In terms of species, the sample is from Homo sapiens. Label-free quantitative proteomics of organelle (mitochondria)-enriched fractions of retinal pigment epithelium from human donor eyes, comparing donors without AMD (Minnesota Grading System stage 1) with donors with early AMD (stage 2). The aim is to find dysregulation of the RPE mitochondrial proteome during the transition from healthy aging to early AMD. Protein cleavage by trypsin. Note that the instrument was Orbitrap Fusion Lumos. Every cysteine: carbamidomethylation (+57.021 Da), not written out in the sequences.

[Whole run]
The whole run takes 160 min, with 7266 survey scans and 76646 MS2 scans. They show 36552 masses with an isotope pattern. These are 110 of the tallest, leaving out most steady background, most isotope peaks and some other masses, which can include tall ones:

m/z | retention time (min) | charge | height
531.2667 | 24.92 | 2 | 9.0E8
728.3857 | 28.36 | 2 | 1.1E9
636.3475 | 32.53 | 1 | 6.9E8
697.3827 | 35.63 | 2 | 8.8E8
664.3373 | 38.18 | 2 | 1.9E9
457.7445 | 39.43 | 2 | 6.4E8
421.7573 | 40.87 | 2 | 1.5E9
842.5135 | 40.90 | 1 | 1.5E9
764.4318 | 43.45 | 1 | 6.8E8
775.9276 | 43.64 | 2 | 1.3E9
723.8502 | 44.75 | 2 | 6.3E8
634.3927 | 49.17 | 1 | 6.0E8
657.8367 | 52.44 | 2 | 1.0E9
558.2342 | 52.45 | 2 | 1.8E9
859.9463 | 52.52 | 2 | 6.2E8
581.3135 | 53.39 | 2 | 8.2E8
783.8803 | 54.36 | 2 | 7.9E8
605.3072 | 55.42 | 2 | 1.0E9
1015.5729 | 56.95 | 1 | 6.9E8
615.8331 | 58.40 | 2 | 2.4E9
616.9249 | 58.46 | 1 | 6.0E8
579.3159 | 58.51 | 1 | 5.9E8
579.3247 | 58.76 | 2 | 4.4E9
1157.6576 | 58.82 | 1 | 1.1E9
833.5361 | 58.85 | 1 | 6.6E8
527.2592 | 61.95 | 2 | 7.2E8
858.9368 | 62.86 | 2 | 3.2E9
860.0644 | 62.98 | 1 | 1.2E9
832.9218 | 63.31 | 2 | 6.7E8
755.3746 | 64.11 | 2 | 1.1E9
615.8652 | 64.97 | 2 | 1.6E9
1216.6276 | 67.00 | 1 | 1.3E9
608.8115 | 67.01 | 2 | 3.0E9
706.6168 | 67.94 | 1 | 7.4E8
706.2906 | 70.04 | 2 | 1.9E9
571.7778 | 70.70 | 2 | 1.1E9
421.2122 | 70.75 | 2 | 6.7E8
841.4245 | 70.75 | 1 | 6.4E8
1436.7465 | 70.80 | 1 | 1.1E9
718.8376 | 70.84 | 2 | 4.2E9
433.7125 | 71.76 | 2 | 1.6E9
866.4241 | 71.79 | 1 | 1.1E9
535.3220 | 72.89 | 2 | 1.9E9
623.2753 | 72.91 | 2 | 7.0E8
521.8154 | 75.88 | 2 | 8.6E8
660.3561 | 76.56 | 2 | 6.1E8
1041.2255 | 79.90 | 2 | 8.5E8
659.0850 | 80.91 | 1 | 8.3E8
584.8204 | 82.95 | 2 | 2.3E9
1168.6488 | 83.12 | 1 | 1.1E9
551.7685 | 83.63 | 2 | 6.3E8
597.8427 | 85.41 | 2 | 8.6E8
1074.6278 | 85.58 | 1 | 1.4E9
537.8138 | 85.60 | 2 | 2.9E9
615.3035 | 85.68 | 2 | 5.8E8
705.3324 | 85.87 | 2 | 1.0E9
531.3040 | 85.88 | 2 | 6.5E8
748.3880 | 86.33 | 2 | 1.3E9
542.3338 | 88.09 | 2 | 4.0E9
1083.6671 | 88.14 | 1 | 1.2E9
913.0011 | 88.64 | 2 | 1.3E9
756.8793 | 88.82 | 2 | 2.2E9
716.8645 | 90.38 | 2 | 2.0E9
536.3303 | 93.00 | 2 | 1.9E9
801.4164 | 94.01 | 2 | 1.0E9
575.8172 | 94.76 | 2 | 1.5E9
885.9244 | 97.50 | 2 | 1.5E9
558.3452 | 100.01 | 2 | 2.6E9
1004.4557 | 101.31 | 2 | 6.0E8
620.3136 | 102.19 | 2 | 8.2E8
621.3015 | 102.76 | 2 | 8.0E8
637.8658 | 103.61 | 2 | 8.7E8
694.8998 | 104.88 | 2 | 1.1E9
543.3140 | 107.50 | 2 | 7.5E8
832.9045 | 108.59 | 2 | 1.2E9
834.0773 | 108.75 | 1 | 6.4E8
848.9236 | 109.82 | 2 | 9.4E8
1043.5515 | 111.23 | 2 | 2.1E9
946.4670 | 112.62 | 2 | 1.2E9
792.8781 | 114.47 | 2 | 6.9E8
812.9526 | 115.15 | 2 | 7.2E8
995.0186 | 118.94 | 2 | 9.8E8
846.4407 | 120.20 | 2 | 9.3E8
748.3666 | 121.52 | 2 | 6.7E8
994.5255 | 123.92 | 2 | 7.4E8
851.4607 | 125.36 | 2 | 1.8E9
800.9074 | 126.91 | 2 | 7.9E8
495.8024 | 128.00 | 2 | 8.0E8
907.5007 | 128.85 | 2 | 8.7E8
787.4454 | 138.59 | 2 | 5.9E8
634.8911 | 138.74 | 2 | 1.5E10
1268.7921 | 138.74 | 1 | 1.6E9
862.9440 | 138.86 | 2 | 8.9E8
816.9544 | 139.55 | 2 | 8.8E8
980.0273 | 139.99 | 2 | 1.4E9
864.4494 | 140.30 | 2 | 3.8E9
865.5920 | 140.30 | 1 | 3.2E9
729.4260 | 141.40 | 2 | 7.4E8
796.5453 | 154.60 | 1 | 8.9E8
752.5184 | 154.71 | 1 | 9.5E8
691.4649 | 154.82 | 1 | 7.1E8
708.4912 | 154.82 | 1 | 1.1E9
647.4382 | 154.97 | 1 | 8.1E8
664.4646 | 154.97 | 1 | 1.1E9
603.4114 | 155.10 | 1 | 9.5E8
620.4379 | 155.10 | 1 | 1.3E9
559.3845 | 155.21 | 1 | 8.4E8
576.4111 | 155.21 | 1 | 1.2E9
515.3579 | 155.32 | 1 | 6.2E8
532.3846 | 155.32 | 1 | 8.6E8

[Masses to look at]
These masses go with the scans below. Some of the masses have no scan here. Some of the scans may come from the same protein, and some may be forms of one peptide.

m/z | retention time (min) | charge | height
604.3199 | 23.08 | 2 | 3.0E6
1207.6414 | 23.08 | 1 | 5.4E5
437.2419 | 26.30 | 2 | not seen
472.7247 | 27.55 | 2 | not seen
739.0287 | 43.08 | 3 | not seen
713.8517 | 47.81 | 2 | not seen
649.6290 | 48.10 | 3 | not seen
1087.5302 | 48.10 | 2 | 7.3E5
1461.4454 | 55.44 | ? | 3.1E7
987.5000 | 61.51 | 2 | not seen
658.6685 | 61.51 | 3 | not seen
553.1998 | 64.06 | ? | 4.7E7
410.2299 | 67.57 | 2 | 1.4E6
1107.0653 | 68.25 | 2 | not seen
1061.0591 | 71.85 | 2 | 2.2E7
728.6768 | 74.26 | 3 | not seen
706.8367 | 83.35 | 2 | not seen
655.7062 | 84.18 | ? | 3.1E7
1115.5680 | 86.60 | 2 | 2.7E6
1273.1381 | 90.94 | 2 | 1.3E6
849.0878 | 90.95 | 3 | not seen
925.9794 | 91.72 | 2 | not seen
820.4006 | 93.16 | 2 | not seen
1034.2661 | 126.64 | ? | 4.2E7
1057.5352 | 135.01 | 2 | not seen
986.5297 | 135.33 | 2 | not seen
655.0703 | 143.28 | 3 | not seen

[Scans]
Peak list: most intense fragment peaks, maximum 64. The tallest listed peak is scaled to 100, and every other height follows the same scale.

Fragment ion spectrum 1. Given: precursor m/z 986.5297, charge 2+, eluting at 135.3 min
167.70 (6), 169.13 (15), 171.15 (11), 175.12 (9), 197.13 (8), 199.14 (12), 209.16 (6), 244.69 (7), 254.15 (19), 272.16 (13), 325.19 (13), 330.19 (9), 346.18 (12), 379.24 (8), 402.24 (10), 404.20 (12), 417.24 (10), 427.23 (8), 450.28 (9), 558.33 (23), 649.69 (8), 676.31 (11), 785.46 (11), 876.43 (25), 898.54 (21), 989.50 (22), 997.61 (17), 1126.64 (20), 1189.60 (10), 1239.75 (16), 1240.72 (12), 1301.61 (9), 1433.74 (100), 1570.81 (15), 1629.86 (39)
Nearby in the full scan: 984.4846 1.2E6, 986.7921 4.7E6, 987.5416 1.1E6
Rank 1: LASAPVPFTVLSLTGNPCK
Chance of being right: 90%
Could also be: nothing close
Fragment assignments: 404.20 y3, 676.31 y6, 876.43 y8, 989.50 y9, 1189.60 y11, 1433.74 y13, 1629.86 y15, 272.16 b3, 254.15 b3-H2O, 325.19 b4-H2O, 169.13 internal PV-CO, 197.13 internal PV, 346.18 internal PFT
Likely co-fragmented peptide: VVMAGNCLEVLNLGVLNR/2 at m/z 986.03, with 175.12 y1, 199.14 b2, 558.33 y5, 785.46 y7, 898.54 y8, 997.61 y9, 1239.75 y11

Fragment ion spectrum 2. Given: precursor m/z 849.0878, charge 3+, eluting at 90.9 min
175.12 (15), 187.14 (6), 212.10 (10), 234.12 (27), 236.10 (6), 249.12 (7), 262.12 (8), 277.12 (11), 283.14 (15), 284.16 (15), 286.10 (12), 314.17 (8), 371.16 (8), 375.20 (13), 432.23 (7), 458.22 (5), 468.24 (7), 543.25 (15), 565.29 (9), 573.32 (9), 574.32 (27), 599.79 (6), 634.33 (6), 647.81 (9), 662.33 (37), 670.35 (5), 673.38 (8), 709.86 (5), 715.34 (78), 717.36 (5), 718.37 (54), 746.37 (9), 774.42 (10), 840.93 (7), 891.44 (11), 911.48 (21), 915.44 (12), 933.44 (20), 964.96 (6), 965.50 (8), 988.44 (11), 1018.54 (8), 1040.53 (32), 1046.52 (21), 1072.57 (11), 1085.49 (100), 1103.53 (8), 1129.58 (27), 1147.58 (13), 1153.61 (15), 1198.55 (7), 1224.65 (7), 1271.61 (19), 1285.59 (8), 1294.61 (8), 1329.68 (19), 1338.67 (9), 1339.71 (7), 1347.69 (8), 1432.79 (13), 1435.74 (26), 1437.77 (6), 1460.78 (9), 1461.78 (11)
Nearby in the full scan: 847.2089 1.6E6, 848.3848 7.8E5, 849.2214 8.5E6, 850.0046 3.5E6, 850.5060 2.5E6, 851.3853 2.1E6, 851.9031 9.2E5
Rank 1: RYDVGAPSSITISLPGTDPQDAER
Chance of being right: 90%
Could also be: nothing close
Fragment assignments: 175.12 y1, 375.20 y3, 715.34 y6, 988.44 y9, 1085.49 y10, 543.25 y10 2+, 1198.55 y11, 599.79 y11 2+, 1285.59 y12, 662.33 b6, 933.44 b9, 1046.52 b10, 1147.58 b11, 1347.69 b13, 1460.78 b14, 915.44 b9-H2O, 458.22 b9-H2O 2+, 565.29 b11-H2O 2+, 1329.68 b13-H2O, 1018.54 a10, 371.16 internal PGTD, 1461.78 b14 iso1

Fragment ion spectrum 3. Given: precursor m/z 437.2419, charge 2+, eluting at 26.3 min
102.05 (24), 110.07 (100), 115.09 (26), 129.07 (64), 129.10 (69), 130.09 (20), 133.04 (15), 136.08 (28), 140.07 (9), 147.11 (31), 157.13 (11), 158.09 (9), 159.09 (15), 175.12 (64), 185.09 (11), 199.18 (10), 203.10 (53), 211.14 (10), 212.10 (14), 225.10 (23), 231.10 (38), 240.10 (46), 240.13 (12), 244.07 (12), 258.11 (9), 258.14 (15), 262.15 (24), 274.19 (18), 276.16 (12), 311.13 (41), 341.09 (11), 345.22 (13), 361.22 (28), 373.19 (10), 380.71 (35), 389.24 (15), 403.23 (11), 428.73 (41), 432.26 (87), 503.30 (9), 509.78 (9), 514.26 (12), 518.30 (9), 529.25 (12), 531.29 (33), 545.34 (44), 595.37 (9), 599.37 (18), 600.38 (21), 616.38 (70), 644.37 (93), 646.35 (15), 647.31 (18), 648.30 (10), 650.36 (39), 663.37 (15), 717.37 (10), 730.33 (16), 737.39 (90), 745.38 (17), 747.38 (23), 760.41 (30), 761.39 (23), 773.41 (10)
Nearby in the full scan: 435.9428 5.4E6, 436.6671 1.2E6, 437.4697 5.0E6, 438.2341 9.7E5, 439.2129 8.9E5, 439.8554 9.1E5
Rank 1: EQALAVSR
Chance of being right: 99%
Could also be: nothing close
Fragment assignments: 175.12 y1, 262.15 y2, 361.22 y3, 432.26 y4, 545.34 y5, 616.38 y6, 258.11 b2, 158.09 y1-NH3, 240.10 b2-H2O, 311.13 b3-H2O, 102.05 a1, 428.73 precursor-NH3 2+, 240.13 internal AVS-H2O, 258.14 internal AVS

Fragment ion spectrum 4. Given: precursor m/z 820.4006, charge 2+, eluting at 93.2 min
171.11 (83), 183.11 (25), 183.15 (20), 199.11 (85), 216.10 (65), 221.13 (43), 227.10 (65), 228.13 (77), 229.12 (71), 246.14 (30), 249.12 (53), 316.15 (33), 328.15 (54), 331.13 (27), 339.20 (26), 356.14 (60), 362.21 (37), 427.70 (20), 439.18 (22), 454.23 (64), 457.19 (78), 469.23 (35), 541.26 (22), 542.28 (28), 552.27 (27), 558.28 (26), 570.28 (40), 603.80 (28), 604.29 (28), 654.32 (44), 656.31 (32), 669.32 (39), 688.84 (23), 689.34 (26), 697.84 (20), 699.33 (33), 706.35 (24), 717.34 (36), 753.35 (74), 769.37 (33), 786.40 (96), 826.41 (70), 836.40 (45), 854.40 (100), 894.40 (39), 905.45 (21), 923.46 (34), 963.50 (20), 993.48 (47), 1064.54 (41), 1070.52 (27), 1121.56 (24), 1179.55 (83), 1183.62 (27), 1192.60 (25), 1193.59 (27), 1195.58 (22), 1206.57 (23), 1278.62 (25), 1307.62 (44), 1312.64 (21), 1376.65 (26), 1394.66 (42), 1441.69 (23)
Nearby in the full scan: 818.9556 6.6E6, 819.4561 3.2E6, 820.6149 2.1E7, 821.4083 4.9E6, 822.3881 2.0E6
Rank 1: TPEELFHPLGADSQV
Chance of being right: 99%
Could also be: nothing close
Fragment assignments: 246.14 y2, 689.34 y7, 786.40 y8, 923.46 y9, 1070.52 y10, 1183.62 y11, 1441.69 y13, 199.11 b2, 328.15 b3, 457.19 b4, 570.28 b5, 717.34 b6, 854.40 b7, 427.70 b7 2+, 1064.54 b9, 1121.56 b10, 1192.60 b11, 1307.62 b12, 654.32 b12 2+, 1394.66 b13, 697.84 b13 2+, 228.13 y2-H2O, 229.12 y2-NH3, 316.15 y3-NH3, 769.37 y8-NH3, 905.45 y9-H2O, 439.18 b4-H2O, 552.27 b5-H2O, 699.33 b6-H2O, 836.40 b7-H2O, 1376.65 b13-H2O, 753.35 b14-NH3 2+, 171.11 a2, 542.28 a5, 826.41 a7, 216.10 internal SQ, 227.10 internal PE, 331.13 internal DSQ, 339.20 internal PLGA, 356.14 internal PEE, 454.23 internal PLGAD, 469.23 internal PEEL, 541.26 internal PLGADS, 1193.59 b11 iso1

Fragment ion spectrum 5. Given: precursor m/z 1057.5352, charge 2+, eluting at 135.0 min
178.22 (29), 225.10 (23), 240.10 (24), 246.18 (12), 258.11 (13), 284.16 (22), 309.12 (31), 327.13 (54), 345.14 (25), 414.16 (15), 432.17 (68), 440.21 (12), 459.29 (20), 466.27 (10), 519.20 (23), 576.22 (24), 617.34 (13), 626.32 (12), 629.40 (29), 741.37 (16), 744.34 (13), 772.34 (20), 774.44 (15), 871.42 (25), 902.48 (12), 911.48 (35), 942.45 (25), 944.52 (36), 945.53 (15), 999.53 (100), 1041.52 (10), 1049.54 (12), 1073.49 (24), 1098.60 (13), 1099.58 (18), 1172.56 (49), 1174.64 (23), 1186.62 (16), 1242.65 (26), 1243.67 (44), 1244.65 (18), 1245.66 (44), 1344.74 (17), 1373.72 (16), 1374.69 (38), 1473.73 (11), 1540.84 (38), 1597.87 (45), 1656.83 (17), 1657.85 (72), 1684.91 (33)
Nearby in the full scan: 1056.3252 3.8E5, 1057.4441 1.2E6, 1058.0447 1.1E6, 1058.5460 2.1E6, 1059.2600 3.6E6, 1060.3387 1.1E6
Rank 1: EQSLPSVMGSVPEGVLEDIK
Chance of being right: 90%
Could also be: nothing close
Fragment assignments: 617.34 y5, 902.48 y8, 999.53 y9, 1098.60 y10, 1242.65 y12, 1373.72 y13, 1656.83 y16, 258.11 b2, 345.14 b3, 741.37 b7, 240.10 b2-H2O, 327.13 b3-H2O, 440.21 b4-H2O, 284.16 internal PSV

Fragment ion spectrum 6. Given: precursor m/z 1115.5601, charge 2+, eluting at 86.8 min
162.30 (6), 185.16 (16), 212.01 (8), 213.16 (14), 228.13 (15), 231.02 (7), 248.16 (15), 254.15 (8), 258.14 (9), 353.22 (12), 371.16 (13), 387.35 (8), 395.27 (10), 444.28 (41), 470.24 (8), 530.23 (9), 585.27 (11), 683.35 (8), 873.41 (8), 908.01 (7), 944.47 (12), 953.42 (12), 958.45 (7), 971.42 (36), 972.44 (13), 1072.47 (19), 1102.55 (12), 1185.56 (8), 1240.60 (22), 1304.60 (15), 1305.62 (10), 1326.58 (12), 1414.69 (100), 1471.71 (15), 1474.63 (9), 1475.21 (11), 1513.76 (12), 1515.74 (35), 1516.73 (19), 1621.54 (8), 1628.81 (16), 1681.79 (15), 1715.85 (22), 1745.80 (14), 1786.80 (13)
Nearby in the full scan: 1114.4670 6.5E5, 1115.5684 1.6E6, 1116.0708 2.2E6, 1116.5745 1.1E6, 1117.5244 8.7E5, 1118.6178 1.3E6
Rank 1: GVLNMSLTPSQGTHTFDPVTK
Chance of being right: 90%
Could also be: nothing close
Fragment assignments: 248.16 y2, 444.28 y4, 944.47 y8, 1102.55 y10, 1414.69 y13, 1515.74 y14, 1628.81 y15, 1715.85 y16, 585.27 b6-NH3

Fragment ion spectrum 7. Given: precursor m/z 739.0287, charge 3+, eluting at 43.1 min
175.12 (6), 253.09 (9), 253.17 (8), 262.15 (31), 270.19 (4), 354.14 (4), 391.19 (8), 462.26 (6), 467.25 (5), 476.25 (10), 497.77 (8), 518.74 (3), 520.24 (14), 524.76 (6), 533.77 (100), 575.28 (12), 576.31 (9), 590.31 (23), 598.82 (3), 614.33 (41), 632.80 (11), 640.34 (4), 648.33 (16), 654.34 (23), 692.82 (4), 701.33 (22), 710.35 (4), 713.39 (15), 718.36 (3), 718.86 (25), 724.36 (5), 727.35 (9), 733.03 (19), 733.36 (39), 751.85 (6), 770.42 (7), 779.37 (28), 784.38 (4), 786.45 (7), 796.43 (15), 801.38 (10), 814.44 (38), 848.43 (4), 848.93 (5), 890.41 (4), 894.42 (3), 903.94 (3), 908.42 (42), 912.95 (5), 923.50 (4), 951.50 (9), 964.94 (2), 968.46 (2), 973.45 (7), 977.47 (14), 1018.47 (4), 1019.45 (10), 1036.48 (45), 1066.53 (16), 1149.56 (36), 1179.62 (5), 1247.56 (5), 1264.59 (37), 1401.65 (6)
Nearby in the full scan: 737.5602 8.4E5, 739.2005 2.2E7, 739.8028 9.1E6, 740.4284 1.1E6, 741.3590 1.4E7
Rank 1: LRGTADVTHDLQEMKEESR
Chance of being right: 99%
Could also be: nothing close
Fragment assignments: 175.12 y1, 262.15 y2, 391.19 y3, 520.24 y4, 648.33 y5, 779.37 y6, 908.42 y7, 1036.48 y8, 518.74 y8 2+, 1149.56 y9, 575.28 y9 2+, 1264.59 y10, 632.80 y10 2+, 1401.65 y11, 701.33 y11 2+, 751.85 y12 2+, 801.38 y13 2+, 894.42 y15 2+, 973.45 y17 2+, 270.19 b2, 614.33 b6, 713.39 b7, 814.44 b8, 951.50 b9, 476.25 b9 2+, 1066.53 b10, 533.77 b10 2+, 1179.62 b11, 590.31 b11 2+, 654.34 b12 2+, 718.86 b13 2+, 784.38 b14 2+, 848.43 b15 2+, 912.95 b16 2+, 977.47 b17 2+, 890.41 y7-H2O, 1018.47 y8-H2O, 1019.45 y8-NH3, 1247.56 y10-NH3, 692.82 y11-NH3 2+, 964.94 y17-NH3 2+, 253.17 b2-NH3, 796.43 b8-H2O, 467.25 b9-H2O 2+, 524.76 b10-H2O 2+, 710.35 b13-NH3 2+, 903.94 b16-H2O 2+, 968.46 b17-H2O 2+, 786.45 a8, 923.50 a9, 733.03 precursor-H2O 3+, 733.36 precursor-NH3 3+, 253.09 internal HD, 354.14 internal THD, 848.93 b15 2+ iso1

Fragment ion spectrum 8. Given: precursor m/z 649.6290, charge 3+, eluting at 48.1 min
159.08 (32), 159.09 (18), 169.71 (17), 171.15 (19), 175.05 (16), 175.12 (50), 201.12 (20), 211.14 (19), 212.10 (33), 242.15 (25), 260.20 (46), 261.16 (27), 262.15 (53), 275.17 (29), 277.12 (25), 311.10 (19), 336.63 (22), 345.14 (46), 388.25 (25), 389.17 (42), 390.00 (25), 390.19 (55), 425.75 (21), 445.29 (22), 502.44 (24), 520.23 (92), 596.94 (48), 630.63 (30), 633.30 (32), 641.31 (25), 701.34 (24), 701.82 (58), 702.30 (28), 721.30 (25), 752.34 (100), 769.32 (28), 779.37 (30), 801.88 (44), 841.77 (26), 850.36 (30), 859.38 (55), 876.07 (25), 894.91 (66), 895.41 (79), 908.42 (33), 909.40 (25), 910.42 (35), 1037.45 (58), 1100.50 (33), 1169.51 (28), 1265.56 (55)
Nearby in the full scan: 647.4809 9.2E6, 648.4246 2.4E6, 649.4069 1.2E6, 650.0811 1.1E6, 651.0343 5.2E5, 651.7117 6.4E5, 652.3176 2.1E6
Relative to scan 7, this peptide measures about 268.20 Da lighter. Shared peaks include scan 7's y1, y2, y4, y6 and y7.
Rank 1: GTADVTHDLQ[Deamidated]EMKEESR
Chance of being right: 98%
Could also be: nothing close
Fragment assignments: 175.12 y1, 262.15 y2, 520.23 y4, 779.37 y6, 390.19 y6 2+, 908.42 y7, 1037.45 y8, 1265.56 y10, 701.82 y11 2+, 752.34 y12 2+, 801.88 y13 2+, 859.38 y14 2+, 894.91 y15 2+, 596.94 y15 3+, 159.08 b2, 345.14 b4, 910.42 b9, 212.10 b3-H2O, 201.12 internal VT, 895.41 y15 2+ iso1

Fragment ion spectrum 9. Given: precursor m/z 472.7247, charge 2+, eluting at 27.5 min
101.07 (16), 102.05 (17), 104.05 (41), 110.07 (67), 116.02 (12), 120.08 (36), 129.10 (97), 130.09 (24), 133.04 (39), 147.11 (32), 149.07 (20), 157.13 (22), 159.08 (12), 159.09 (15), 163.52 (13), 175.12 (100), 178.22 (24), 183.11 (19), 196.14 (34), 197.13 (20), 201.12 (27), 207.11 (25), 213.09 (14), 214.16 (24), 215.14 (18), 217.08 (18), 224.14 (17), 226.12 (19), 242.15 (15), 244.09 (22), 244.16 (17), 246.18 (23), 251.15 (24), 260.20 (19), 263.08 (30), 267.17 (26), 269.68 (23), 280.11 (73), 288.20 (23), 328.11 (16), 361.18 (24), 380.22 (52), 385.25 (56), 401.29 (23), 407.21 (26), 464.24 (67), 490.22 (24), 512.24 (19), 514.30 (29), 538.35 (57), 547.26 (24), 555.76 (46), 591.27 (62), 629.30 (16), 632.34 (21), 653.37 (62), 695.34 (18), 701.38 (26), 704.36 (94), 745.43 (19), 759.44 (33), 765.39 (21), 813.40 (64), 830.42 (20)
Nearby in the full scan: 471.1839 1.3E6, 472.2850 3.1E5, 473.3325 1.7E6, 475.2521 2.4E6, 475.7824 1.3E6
Rank 1: MCDHLIR
Chance of being right: 99%
Could also be: nothing close
Fragment assignments: 175.12 y1, 288.20 y2, 401.29 y3, 538.35 y4, 269.68 y4 2+, 653.37 y5, 813.40 y6, 407.21 y6 2+, 104.05 immonium M, 110.07 immonium H, 133.04 immonium C(cam)

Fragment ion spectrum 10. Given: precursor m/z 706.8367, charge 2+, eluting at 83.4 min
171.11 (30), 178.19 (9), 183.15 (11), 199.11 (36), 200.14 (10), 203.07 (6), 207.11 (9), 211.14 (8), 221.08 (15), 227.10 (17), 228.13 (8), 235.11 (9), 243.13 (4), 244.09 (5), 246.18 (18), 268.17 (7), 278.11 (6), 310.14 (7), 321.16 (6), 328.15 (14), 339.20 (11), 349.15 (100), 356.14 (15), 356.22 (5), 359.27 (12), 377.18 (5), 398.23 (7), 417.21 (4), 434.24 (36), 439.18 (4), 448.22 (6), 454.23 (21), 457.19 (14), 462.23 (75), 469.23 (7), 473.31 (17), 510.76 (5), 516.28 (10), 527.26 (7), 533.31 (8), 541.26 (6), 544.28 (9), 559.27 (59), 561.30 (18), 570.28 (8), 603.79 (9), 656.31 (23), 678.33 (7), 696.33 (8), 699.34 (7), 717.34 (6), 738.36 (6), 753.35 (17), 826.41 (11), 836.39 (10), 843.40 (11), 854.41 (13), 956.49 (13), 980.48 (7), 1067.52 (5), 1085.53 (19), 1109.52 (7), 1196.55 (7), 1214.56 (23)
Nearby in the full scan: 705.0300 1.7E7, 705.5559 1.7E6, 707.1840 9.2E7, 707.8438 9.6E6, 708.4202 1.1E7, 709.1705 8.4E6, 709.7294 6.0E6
Against scan 4, this peptide measures about 227.13 Da lighter. The peaks in common include scan 4's b2, b3, b4, b5, b6 and b7. Moved by the same mass: that scan's y8 to 559.27 (y6 here), y9 to 696.33 (y7 here), y10 to 843.40 (y8 here), y11 to 956.49 (y9 here), y13 to 1214.56 (y11 here).
Rank 1: TPEELFHPLGADS
Chance of being right: 99%
Could also be: nothing close
Fragment assignments: 221.08 y2, 559.27 y6, 696.33 y7, 843.40 y8, 956.49 y9, 1085.53 y10, 1214.56 y11, 656.31 y12 2+, 199.11 b2, 328.15 b3, 457.19 b4, 570.28 b5, 717.34 b6, 854.41 b7, 203.07 y2-H2O, 541.26 y6-H2O, 678.33 y7-H2O, 1067.52 y10-H2O, 1196.55 y11-H2O, 310.14 b3-H2O, 439.18 b4-H2O, 699.34 b6-H2O, 836.39 b7-H2O, 171.11 a2, 826.41 a7, 244.09 internal GAD, 268.17 internal PLG, 339.20 internal PLGA, 356.14 internal PEE, 454.23 internal PLGAD, 469.23 internal PEEL, 527.26 internal ELFH, 753.35 internal PEELFH

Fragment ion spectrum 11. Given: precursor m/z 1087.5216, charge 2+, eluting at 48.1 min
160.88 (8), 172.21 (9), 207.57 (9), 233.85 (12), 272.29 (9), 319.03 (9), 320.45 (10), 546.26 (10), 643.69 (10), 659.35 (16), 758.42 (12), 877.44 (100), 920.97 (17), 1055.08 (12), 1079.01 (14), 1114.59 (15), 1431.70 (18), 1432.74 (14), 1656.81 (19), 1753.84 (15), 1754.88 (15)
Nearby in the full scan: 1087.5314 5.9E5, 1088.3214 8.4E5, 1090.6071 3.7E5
Rank 1: MTTSPPKDSDQLDVIQENR
Chance of being right: 90%
Could also be: nothing close
Fragment assignments: 546.26 y4, 659.35 y5, 758.42 y6, 1114.59 y9, 1431.70 y12, 1656.81 y14, 1753.84 y15, 877.44 y15 2+, 920.97 y16 2+, 1079.01 precursor-NH3 2+

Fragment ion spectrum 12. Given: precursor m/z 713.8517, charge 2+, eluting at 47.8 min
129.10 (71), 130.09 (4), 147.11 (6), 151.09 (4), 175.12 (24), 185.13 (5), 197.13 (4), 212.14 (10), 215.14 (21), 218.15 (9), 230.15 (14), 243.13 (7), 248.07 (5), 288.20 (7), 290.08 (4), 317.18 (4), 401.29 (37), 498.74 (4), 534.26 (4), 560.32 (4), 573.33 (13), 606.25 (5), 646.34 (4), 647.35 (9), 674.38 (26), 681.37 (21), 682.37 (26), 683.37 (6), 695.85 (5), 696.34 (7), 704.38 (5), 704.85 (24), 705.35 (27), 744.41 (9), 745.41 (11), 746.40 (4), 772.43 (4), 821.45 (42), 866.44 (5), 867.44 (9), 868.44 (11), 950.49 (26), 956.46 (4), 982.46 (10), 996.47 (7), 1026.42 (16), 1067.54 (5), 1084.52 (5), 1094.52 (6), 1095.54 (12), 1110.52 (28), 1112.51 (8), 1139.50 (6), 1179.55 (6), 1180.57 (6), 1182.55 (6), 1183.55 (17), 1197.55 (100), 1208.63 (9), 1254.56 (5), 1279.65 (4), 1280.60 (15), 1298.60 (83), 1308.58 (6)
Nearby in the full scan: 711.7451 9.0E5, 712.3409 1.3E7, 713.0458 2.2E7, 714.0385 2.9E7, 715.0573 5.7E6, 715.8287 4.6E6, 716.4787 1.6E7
Rank 1: KTSCEFTGDILR
Chance of being right: 99%
Could also be: nothing close
Fragment assignments: 175.12 y1, 288.20 y2, 401.29 y3, 573.33 y5, 674.38 y6, 821.45 y7, 950.49 y8, 1110.52 y9, 1197.55 y10, 1298.60 y11, 230.15 b2, 317.18 b3, 606.25 b5, 1026.42 b9, 1139.50 b10, 1179.55 y10-H2O, 1280.60 y11-H2O, 212.14 b2-H2O, 704.85 precursor-H2O 2+, 248.07 internal SC, 290.08 internal CE, 705.35 precursor-H2O 2+ iso1

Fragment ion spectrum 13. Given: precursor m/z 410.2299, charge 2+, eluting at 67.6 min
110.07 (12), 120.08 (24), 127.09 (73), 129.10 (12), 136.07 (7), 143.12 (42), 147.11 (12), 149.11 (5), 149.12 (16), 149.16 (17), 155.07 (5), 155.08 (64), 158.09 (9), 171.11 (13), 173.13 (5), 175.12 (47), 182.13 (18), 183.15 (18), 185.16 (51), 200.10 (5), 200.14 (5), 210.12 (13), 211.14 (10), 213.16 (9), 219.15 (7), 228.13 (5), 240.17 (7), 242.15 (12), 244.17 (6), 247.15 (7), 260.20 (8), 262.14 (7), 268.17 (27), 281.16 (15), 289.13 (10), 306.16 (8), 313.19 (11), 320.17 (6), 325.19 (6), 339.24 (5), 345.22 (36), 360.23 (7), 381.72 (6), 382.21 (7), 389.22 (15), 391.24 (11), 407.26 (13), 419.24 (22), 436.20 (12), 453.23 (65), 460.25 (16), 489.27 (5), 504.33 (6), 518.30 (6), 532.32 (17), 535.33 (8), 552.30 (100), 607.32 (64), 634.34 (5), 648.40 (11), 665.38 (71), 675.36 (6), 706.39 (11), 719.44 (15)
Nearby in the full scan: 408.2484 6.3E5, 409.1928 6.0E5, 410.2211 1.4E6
Rank 1: GPLVFMR
Chance of being right: 99%
Could also be: nothing close
Fragment assignments: 175.12 y1, 306.16 y2, 453.23 y3, 552.30 y4, 665.38 y5, 381.72 y6 2+, 155.08 b2, 268.17 b3, 158.09 y1-NH3, 289.13 y2-NH3, 436.20 y3-NH3, 127.09 a2, 240.17 a3, 183.15 internal PL-CO, 185.16 internal LV-CO, 211.14 internal PL, 213.16 internal LV, 219.15 internal VF-CO, 247.15 internal VF, 360.23 internal LVF, 120.08 immonium F

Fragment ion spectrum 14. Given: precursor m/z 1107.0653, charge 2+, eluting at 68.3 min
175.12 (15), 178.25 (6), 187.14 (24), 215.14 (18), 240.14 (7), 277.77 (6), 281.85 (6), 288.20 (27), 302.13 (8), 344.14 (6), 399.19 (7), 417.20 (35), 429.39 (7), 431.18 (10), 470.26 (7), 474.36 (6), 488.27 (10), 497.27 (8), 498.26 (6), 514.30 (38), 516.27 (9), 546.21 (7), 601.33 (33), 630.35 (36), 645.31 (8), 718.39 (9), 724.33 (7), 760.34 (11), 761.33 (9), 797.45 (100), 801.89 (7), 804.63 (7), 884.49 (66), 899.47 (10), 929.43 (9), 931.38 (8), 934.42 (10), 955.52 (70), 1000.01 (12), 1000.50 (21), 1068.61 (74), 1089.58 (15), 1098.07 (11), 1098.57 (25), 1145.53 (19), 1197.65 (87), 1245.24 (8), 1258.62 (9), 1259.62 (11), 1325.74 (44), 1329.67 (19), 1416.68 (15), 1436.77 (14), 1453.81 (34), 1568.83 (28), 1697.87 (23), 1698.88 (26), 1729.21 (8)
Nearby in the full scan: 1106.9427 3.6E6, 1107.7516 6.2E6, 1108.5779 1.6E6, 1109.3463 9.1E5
Rank 1: TLSDVEDQKELASPVSPELR
Chance of being right: 99%
Could also be: nothing close
Fragment assignments: 175.12 y1, 288.20 y2, 514.30 y4, 601.33 y5, 797.45 y7, 884.49 y8, 955.52 y9, 1068.61 y10, 1197.65 y11, 1325.74 y12, 1453.81 y13, 1568.83 y14, 1697.87 y15, 1000.01 y18 2+, 215.14 b2, 417.20 b4, 516.27 b5, 645.31 b6, 760.34 b7, 1145.53 b10, 1258.62 b11, 1329.67 b12, 1416.68 b13, 497.27 y4-NH3, 1436.77 y13-NH3, 399.19 b4-H2O, 498.26 b5-H2O, 187.14 a2, 488.27 a5, 1098.07 precursor-H2O 2+, 1098.57 precursor-NH3 2+, 302.13 internal SDV, 431.18 internal SDVE, 1259.62 b11 iso1, 1698.88 y15 iso1

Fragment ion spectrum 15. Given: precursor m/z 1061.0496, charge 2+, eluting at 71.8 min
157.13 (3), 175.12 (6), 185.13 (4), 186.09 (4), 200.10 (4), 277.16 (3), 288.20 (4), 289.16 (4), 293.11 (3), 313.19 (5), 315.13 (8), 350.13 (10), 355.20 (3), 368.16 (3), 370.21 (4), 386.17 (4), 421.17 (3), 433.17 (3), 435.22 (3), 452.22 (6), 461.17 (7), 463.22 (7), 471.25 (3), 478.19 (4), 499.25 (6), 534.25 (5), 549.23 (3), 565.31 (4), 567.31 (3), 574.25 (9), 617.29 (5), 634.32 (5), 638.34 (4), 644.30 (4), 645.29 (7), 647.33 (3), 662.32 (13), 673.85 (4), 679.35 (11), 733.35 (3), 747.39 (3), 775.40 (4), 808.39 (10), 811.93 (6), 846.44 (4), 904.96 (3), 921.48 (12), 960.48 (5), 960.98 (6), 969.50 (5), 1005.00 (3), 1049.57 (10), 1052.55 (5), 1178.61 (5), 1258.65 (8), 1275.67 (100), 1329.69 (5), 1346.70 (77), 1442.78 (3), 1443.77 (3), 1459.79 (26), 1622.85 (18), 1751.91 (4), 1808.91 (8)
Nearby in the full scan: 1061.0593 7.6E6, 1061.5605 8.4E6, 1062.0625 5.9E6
Rank 1: LAQGEYIAPEKIENIYNR
Chance of being right: 99%
Could also be: nothing close
Fragment assignments: 175.12 y1, 289.16 y2, 452.22 y3, 565.31 y4, 679.35 y5, 808.39 y6, 921.48 y7, 1049.57 y8, 1178.61 y9, 1275.67 y10, 638.34 y10 2+, 1346.70 y11, 673.85 y11 2+, 1459.79 y12, 1622.85 y13, 811.93 y13 2+, 1808.91 y15, 904.96 y15 2+, 185.13 b2, 313.19 b3, 370.21 b4, 499.25 b5, 662.32 b6, 775.40 b7, 846.44 b8, 1258.65 y10-NH3, 1329.69 y11-NH3, 960.48 y16-NH3 2+, 644.30 b6-H2O, 645.29 b6-NH3, 157.13 a2, 471.25 a5, 634.32 a6, 186.09 internal QG, 200.10 internal AQ, 277.16 internal YI, 293.11 internal EY, 315.13 internal QGE, 350.13 internal GEY, 355.20 internal PEK, 386.17 internal AQGE, 463.22 internal GEYI, 478.19 internal QGEY, 960.98 y16-NH3 2+ iso1

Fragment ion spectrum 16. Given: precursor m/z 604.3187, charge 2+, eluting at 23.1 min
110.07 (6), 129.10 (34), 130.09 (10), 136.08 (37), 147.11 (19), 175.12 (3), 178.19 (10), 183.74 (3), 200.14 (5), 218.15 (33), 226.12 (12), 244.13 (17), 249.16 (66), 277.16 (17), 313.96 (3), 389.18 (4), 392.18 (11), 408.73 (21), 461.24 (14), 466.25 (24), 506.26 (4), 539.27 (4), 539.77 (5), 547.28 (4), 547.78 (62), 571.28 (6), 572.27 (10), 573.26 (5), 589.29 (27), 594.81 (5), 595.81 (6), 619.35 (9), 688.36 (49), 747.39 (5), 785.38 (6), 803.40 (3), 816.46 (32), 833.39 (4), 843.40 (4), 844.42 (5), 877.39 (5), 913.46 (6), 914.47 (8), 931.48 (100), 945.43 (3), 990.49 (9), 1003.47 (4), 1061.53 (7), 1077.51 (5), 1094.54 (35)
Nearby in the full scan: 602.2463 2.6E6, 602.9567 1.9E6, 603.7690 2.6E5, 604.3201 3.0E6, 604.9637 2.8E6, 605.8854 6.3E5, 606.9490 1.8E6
Rank 1: IYDKVQNEAK
Chance of being right: 99%
Could also be: nothing close
Fragment assignments: 147.11 y1, 218.15 y2, 461.24 y4, 589.29 y5, 688.36 y6, 816.46 y7, 408.73 y7 2+, 931.48 y8, 466.25 y8 2+, 1094.54 y9, 547.78 y9 2+, 277.16 b2, 392.18 b3, 619.35 b5, 990.49 b8, 1061.53 b9, 129.10 y1-H2O, 130.09 y1-NH3, 200.14 y2-H2O, 571.28 y5-H2O, 572.27 y5-NH3, 914.47 y8-NH3, 539.27 y9-NH3 2+, 844.42 b7-NH3, 249.16 a2, 595.81 precursor-NH3 2+, 244.13 internal DK, 506.26 internal YDKV, 136.08 immonium Y, 539.77 y9-NH3 2+ iso1

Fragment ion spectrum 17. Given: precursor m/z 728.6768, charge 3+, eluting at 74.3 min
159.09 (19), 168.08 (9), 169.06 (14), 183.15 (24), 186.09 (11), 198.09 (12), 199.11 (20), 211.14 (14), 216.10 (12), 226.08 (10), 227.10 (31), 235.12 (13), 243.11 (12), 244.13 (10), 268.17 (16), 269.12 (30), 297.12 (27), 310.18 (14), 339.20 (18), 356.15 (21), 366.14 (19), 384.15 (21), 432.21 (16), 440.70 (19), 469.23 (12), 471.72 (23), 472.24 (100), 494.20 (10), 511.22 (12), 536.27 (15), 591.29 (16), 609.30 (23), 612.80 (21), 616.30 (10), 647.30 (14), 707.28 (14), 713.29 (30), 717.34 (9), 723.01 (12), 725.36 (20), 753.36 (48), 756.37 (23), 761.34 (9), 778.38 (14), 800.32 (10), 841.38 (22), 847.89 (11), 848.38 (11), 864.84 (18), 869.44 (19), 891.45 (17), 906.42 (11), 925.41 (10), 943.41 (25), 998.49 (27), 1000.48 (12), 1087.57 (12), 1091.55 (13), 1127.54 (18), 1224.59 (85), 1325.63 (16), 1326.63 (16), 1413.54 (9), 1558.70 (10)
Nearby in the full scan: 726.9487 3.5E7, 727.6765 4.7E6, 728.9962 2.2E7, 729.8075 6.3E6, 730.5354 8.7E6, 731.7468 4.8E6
Rank 1: QGGASQSDKTPEELFHPLGAD
Chance of being right: 99%
Could also be: nothing close
Fragment assignments: 472.24 y5, 609.30 y6, 756.37 y7, 869.44 y8, 998.49 y9, 1127.54 y10, 1224.59 y11, 612.80 y11 2+, 1325.63 y12, 186.09 b2, 243.11 b3, 591.29 y6-H2O, 168.08 b2-H2O, 169.06 b2-NH3, 226.08 b3-NH3, 297.12 b4-NH3, 384.15 b5-NH3, 511.22 b6-H2O, 713.29 b8-H2O, 841.38 b9-H2O, 943.41 b10-NH3, 471.72 b10-H2O 2+, 1558.70 b15-NH3, 847.89 b16-H2O 2+, 848.38 b16-NH3 2+, 723.01 precursor-NH3 3+, 183.15 internal PL-CO, 198.09 internal SQ-H2O, 199.11 internal TP, 211.14 internal PL, 216.10 internal SQ, 227.10 internal PE, 235.12 internal HP, 244.13 internal DK, 268.17 internal PLG, 339.20 internal PLGA, 356.15 internal PEE, 432.21 internal SDKT, 469.23 internal PEEL, 616.30 internal PEELF, 753.36 internal PEELFH, 1326.63 y12 iso1

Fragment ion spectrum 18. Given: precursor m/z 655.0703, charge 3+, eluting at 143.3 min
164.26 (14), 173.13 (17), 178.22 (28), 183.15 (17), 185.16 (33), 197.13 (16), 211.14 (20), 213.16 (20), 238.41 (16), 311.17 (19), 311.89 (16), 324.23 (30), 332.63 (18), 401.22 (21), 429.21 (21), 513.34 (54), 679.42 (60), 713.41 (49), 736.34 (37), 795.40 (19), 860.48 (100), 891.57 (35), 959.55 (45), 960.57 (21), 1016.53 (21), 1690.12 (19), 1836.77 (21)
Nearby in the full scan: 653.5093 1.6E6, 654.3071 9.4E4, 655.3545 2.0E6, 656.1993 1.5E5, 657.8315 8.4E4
Rank 1: LVPLLLNQLVFAEPVAVK
Chance of being right: 90%
Could also be: nothing close
Fragment assignments: 513.34 y5, 713.41 y7, 860.48 y8, 959.55 y9, 213.16 b2, 891.57 b8, 185.16 a2, 183.15 internal PL-CO, 197.13 internal VP, 211.14 internal PL, 324.23 internal PLL, 679.42 internal PLLLNQ

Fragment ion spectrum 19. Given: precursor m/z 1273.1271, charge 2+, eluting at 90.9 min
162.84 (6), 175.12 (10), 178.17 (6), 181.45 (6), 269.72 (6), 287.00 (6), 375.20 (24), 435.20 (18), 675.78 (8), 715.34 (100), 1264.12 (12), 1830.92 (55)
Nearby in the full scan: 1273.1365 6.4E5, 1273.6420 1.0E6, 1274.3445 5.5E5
Same neutral mass as scan 2, in a different charge state and at about the same time. The peaks in common include scan 2's y1, y3 and y6.
Rank 1: RYDVGAPSSITISLPGTDPQDAER
Chance of being right: 60%
Could also be: nothing close
Fragment assignments: 175.12 y1, 375.20 y3, 715.34 y6, 435.20 b3, 1830.92 b18, 1264.12 precursor-H2O 2+

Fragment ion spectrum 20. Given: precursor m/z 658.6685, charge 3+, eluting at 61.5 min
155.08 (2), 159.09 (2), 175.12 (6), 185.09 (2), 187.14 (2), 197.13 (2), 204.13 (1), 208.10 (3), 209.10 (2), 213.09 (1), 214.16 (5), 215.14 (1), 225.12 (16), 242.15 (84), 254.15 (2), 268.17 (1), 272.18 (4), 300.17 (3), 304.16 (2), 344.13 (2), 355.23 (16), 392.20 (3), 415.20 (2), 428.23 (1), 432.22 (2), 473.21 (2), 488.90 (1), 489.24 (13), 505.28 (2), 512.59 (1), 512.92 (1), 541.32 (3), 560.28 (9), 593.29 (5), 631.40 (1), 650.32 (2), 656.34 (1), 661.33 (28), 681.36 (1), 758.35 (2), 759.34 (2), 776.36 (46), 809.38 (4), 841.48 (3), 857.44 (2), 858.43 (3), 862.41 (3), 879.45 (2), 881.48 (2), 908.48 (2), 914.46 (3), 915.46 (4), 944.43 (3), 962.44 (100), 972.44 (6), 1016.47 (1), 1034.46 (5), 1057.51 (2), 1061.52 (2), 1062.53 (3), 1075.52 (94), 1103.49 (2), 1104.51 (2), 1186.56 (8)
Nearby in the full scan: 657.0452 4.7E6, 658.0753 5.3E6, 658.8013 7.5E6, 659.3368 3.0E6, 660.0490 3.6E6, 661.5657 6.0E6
Rank 1: KIPGISSTGVGDGGNELGMGK
Chance of being right: 90%
Could also be: nothing close
Fragment assignments: 204.13 y2, 392.20 y4, 505.28 y5, 862.41 y9, 1034.46 y11, 841.48 b9, 914.46 b20 2+, 809.38 y18-H2O 2+
Likely co-fragmented peptide: LQIWDTAGQER/2 at m/z 658.83, with 175.12 y1, 242.15 b2, 304.16 y2, 355.23 b3, 432.22 y3, 489.24 y4, 541.32 b4, 560.28 y5, 656.34 b5, 661.33 y6, 776.36 y7, 962.44 y8, 1075.52 y9

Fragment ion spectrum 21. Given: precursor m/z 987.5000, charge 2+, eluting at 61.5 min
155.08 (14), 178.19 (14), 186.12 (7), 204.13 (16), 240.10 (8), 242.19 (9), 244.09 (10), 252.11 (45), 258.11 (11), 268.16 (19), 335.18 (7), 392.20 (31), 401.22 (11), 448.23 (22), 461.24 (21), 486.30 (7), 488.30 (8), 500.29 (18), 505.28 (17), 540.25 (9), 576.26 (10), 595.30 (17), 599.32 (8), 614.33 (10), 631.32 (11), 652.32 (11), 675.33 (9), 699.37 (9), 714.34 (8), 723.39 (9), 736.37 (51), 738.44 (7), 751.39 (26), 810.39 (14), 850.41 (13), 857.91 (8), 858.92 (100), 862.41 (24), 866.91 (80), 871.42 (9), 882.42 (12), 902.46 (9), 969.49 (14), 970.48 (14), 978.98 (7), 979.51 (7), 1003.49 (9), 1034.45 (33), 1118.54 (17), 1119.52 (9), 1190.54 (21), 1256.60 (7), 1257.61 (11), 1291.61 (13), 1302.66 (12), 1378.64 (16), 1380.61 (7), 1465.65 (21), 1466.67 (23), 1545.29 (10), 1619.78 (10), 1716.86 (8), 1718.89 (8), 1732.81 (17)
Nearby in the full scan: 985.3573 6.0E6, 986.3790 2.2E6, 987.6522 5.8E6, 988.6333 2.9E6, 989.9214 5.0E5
Same neutral mass as scan 20, in a different charge state and at about the same time. The peaks in common include scan 20's y2, y4, y5, y9 and y11.
Rank 1: KIPGISSTGVGDGGNELGMGK
Chance of being right: 99%
Could also be: nothing close
Fragment assignments: 204.13 y2, 335.18 y3, 392.20 y4, 505.28 y5, 862.41 y9, 1034.45 y11, 1190.54 y13, 1291.61 y14, 1378.64 y15, 1465.65 y16, 1732.81 y19, 866.91 y19 2+, 242.19 b2, 186.12 y2-H2O, 857.91 y19-H2O 2+, 978.98 precursor-NH3 2+, 268.16 internal IPG

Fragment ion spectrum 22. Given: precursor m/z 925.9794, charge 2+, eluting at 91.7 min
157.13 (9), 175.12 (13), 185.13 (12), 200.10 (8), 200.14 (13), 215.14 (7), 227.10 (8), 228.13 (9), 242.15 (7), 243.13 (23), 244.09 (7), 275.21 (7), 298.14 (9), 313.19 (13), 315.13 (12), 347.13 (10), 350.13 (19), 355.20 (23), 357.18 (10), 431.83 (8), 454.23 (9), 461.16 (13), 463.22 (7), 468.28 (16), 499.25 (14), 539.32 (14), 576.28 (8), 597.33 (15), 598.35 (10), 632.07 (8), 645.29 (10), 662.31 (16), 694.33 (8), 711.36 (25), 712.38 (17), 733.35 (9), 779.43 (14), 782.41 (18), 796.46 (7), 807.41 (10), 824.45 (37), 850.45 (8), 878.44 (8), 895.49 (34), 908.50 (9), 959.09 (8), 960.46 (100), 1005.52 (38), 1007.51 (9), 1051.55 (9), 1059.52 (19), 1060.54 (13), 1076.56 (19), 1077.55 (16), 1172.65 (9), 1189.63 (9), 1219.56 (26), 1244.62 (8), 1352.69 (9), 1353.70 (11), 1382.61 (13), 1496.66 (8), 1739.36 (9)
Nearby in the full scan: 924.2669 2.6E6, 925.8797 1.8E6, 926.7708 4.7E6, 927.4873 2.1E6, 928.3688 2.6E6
Relative to scan 15, this peptide measures about 270.14 Da lighter. The peaks in common include that scan's b2, b3, b5 and b6. Moved by the same mass: scan 15's y8 to 779.43 (y6 here), y10 to 1005.52 (y8 here), y11 to 1076.56 (y9 here), y12 to 1189.63 (y10 here).
Rank 1: LAQGEYIAPEKIENIY
Chance of being right: 90%
Could also be: nothing close
Fragment assignments: 779.43 y6, 1005.52 y8, 1076.56 y9, 1189.63 y10, 185.13 b2, 313.19 b3, 499.25 b5, 662.31 b6, 645.29 b6-NH3, 157.13 a2

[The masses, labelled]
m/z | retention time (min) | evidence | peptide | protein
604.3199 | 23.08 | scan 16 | IYDKVQNEAK | ACSL5
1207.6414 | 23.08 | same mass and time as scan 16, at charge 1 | IYDKVQNEAK | ACSL5
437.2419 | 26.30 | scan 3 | EQALAVSR | ATP6V1B2
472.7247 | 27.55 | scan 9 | MCDHLIR | LRBA
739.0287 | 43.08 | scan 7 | LRGTADVTHDLQEMKEESR | SLC2A1
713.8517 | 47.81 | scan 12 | KTSCEFTGDILR | ATP6V1B2
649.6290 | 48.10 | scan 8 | GTADVTHDLQ[Deamidated]EMKEESR | SLC2A1
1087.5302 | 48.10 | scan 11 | MTTSPPKDSDQLDVIQENR | UBR4
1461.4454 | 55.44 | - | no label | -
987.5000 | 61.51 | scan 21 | KIPGISSTGVGDGGNELGMGK | DGLUCY
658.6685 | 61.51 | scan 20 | KIPGISSTGVGDGGNELGMGK | DGLUCY
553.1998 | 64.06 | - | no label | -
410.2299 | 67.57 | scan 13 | GPLVFMR | GFM2
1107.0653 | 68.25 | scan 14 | TLSDVEDQKELASPVSPELR | UBR4
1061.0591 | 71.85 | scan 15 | LAQGEYIAPEKIENIYNR | ACSL5
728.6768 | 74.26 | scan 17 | QGGASQSDKTPEELFHPLGAD | SLC2A1
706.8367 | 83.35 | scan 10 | TPEELFHPLGADS | SLC2A1
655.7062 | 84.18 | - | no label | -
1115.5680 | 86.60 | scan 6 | GVLNMSLTPSQGTHTFDPVTK | AP3M2
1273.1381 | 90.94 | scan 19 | RYDVGAPSSITISLPGTDPQDAER (uncertain) | TMEM115, if the peptide is right
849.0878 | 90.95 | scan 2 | RYDVGAPSSITISLPGTDPQDAER | TMEM115
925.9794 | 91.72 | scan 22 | LAQGEYIAPEKIENIY | ACSL5 (or a close relative)
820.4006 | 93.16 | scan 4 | TPEELFHPLGADSQV | SLC2A1
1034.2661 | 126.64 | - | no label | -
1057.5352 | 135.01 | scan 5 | EQSLPSVMGSVPEGVLEDIK | ACTR10
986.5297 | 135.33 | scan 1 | LASAPVPFTVLSLTGNPCK | UBR4
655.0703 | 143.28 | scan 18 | LVPLLLNQLVFAEPVAVK | SCYL3

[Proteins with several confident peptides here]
- Scans 1, 11 and 14: 3 peptides of E3 ubiquitin-protein ligase UBR4 (UBR4, Q5T4S7). These scans cover residues 166-185, 1471-1489 and 1945-1963 of its 5183 residues.
- Scans 3 and 12: 2 peptides of V-type proton ATPase subunit B, brain isoform (ATP6V1B2, P21281). These scans cover residues 30-37 and 109-120 of its 511 residues.
- Scans 4, 7, 8, 10 and 17: 5 peptides of Solute carrier family 2, facilitated glucose transporter member 1 (SLC2A1, P11166). These scans cover residues 231-249 and 469-492 of its 492 residues.
- Scans 15, 16 and 22: 3 peptides of Long-chain-fatty-acid--CoA ligase 5 (ACSL5, Q9ULC5). These scans cover residues 358-367 and 547-564 of its 683 residues. 1 of the peptides could also come from a close relative.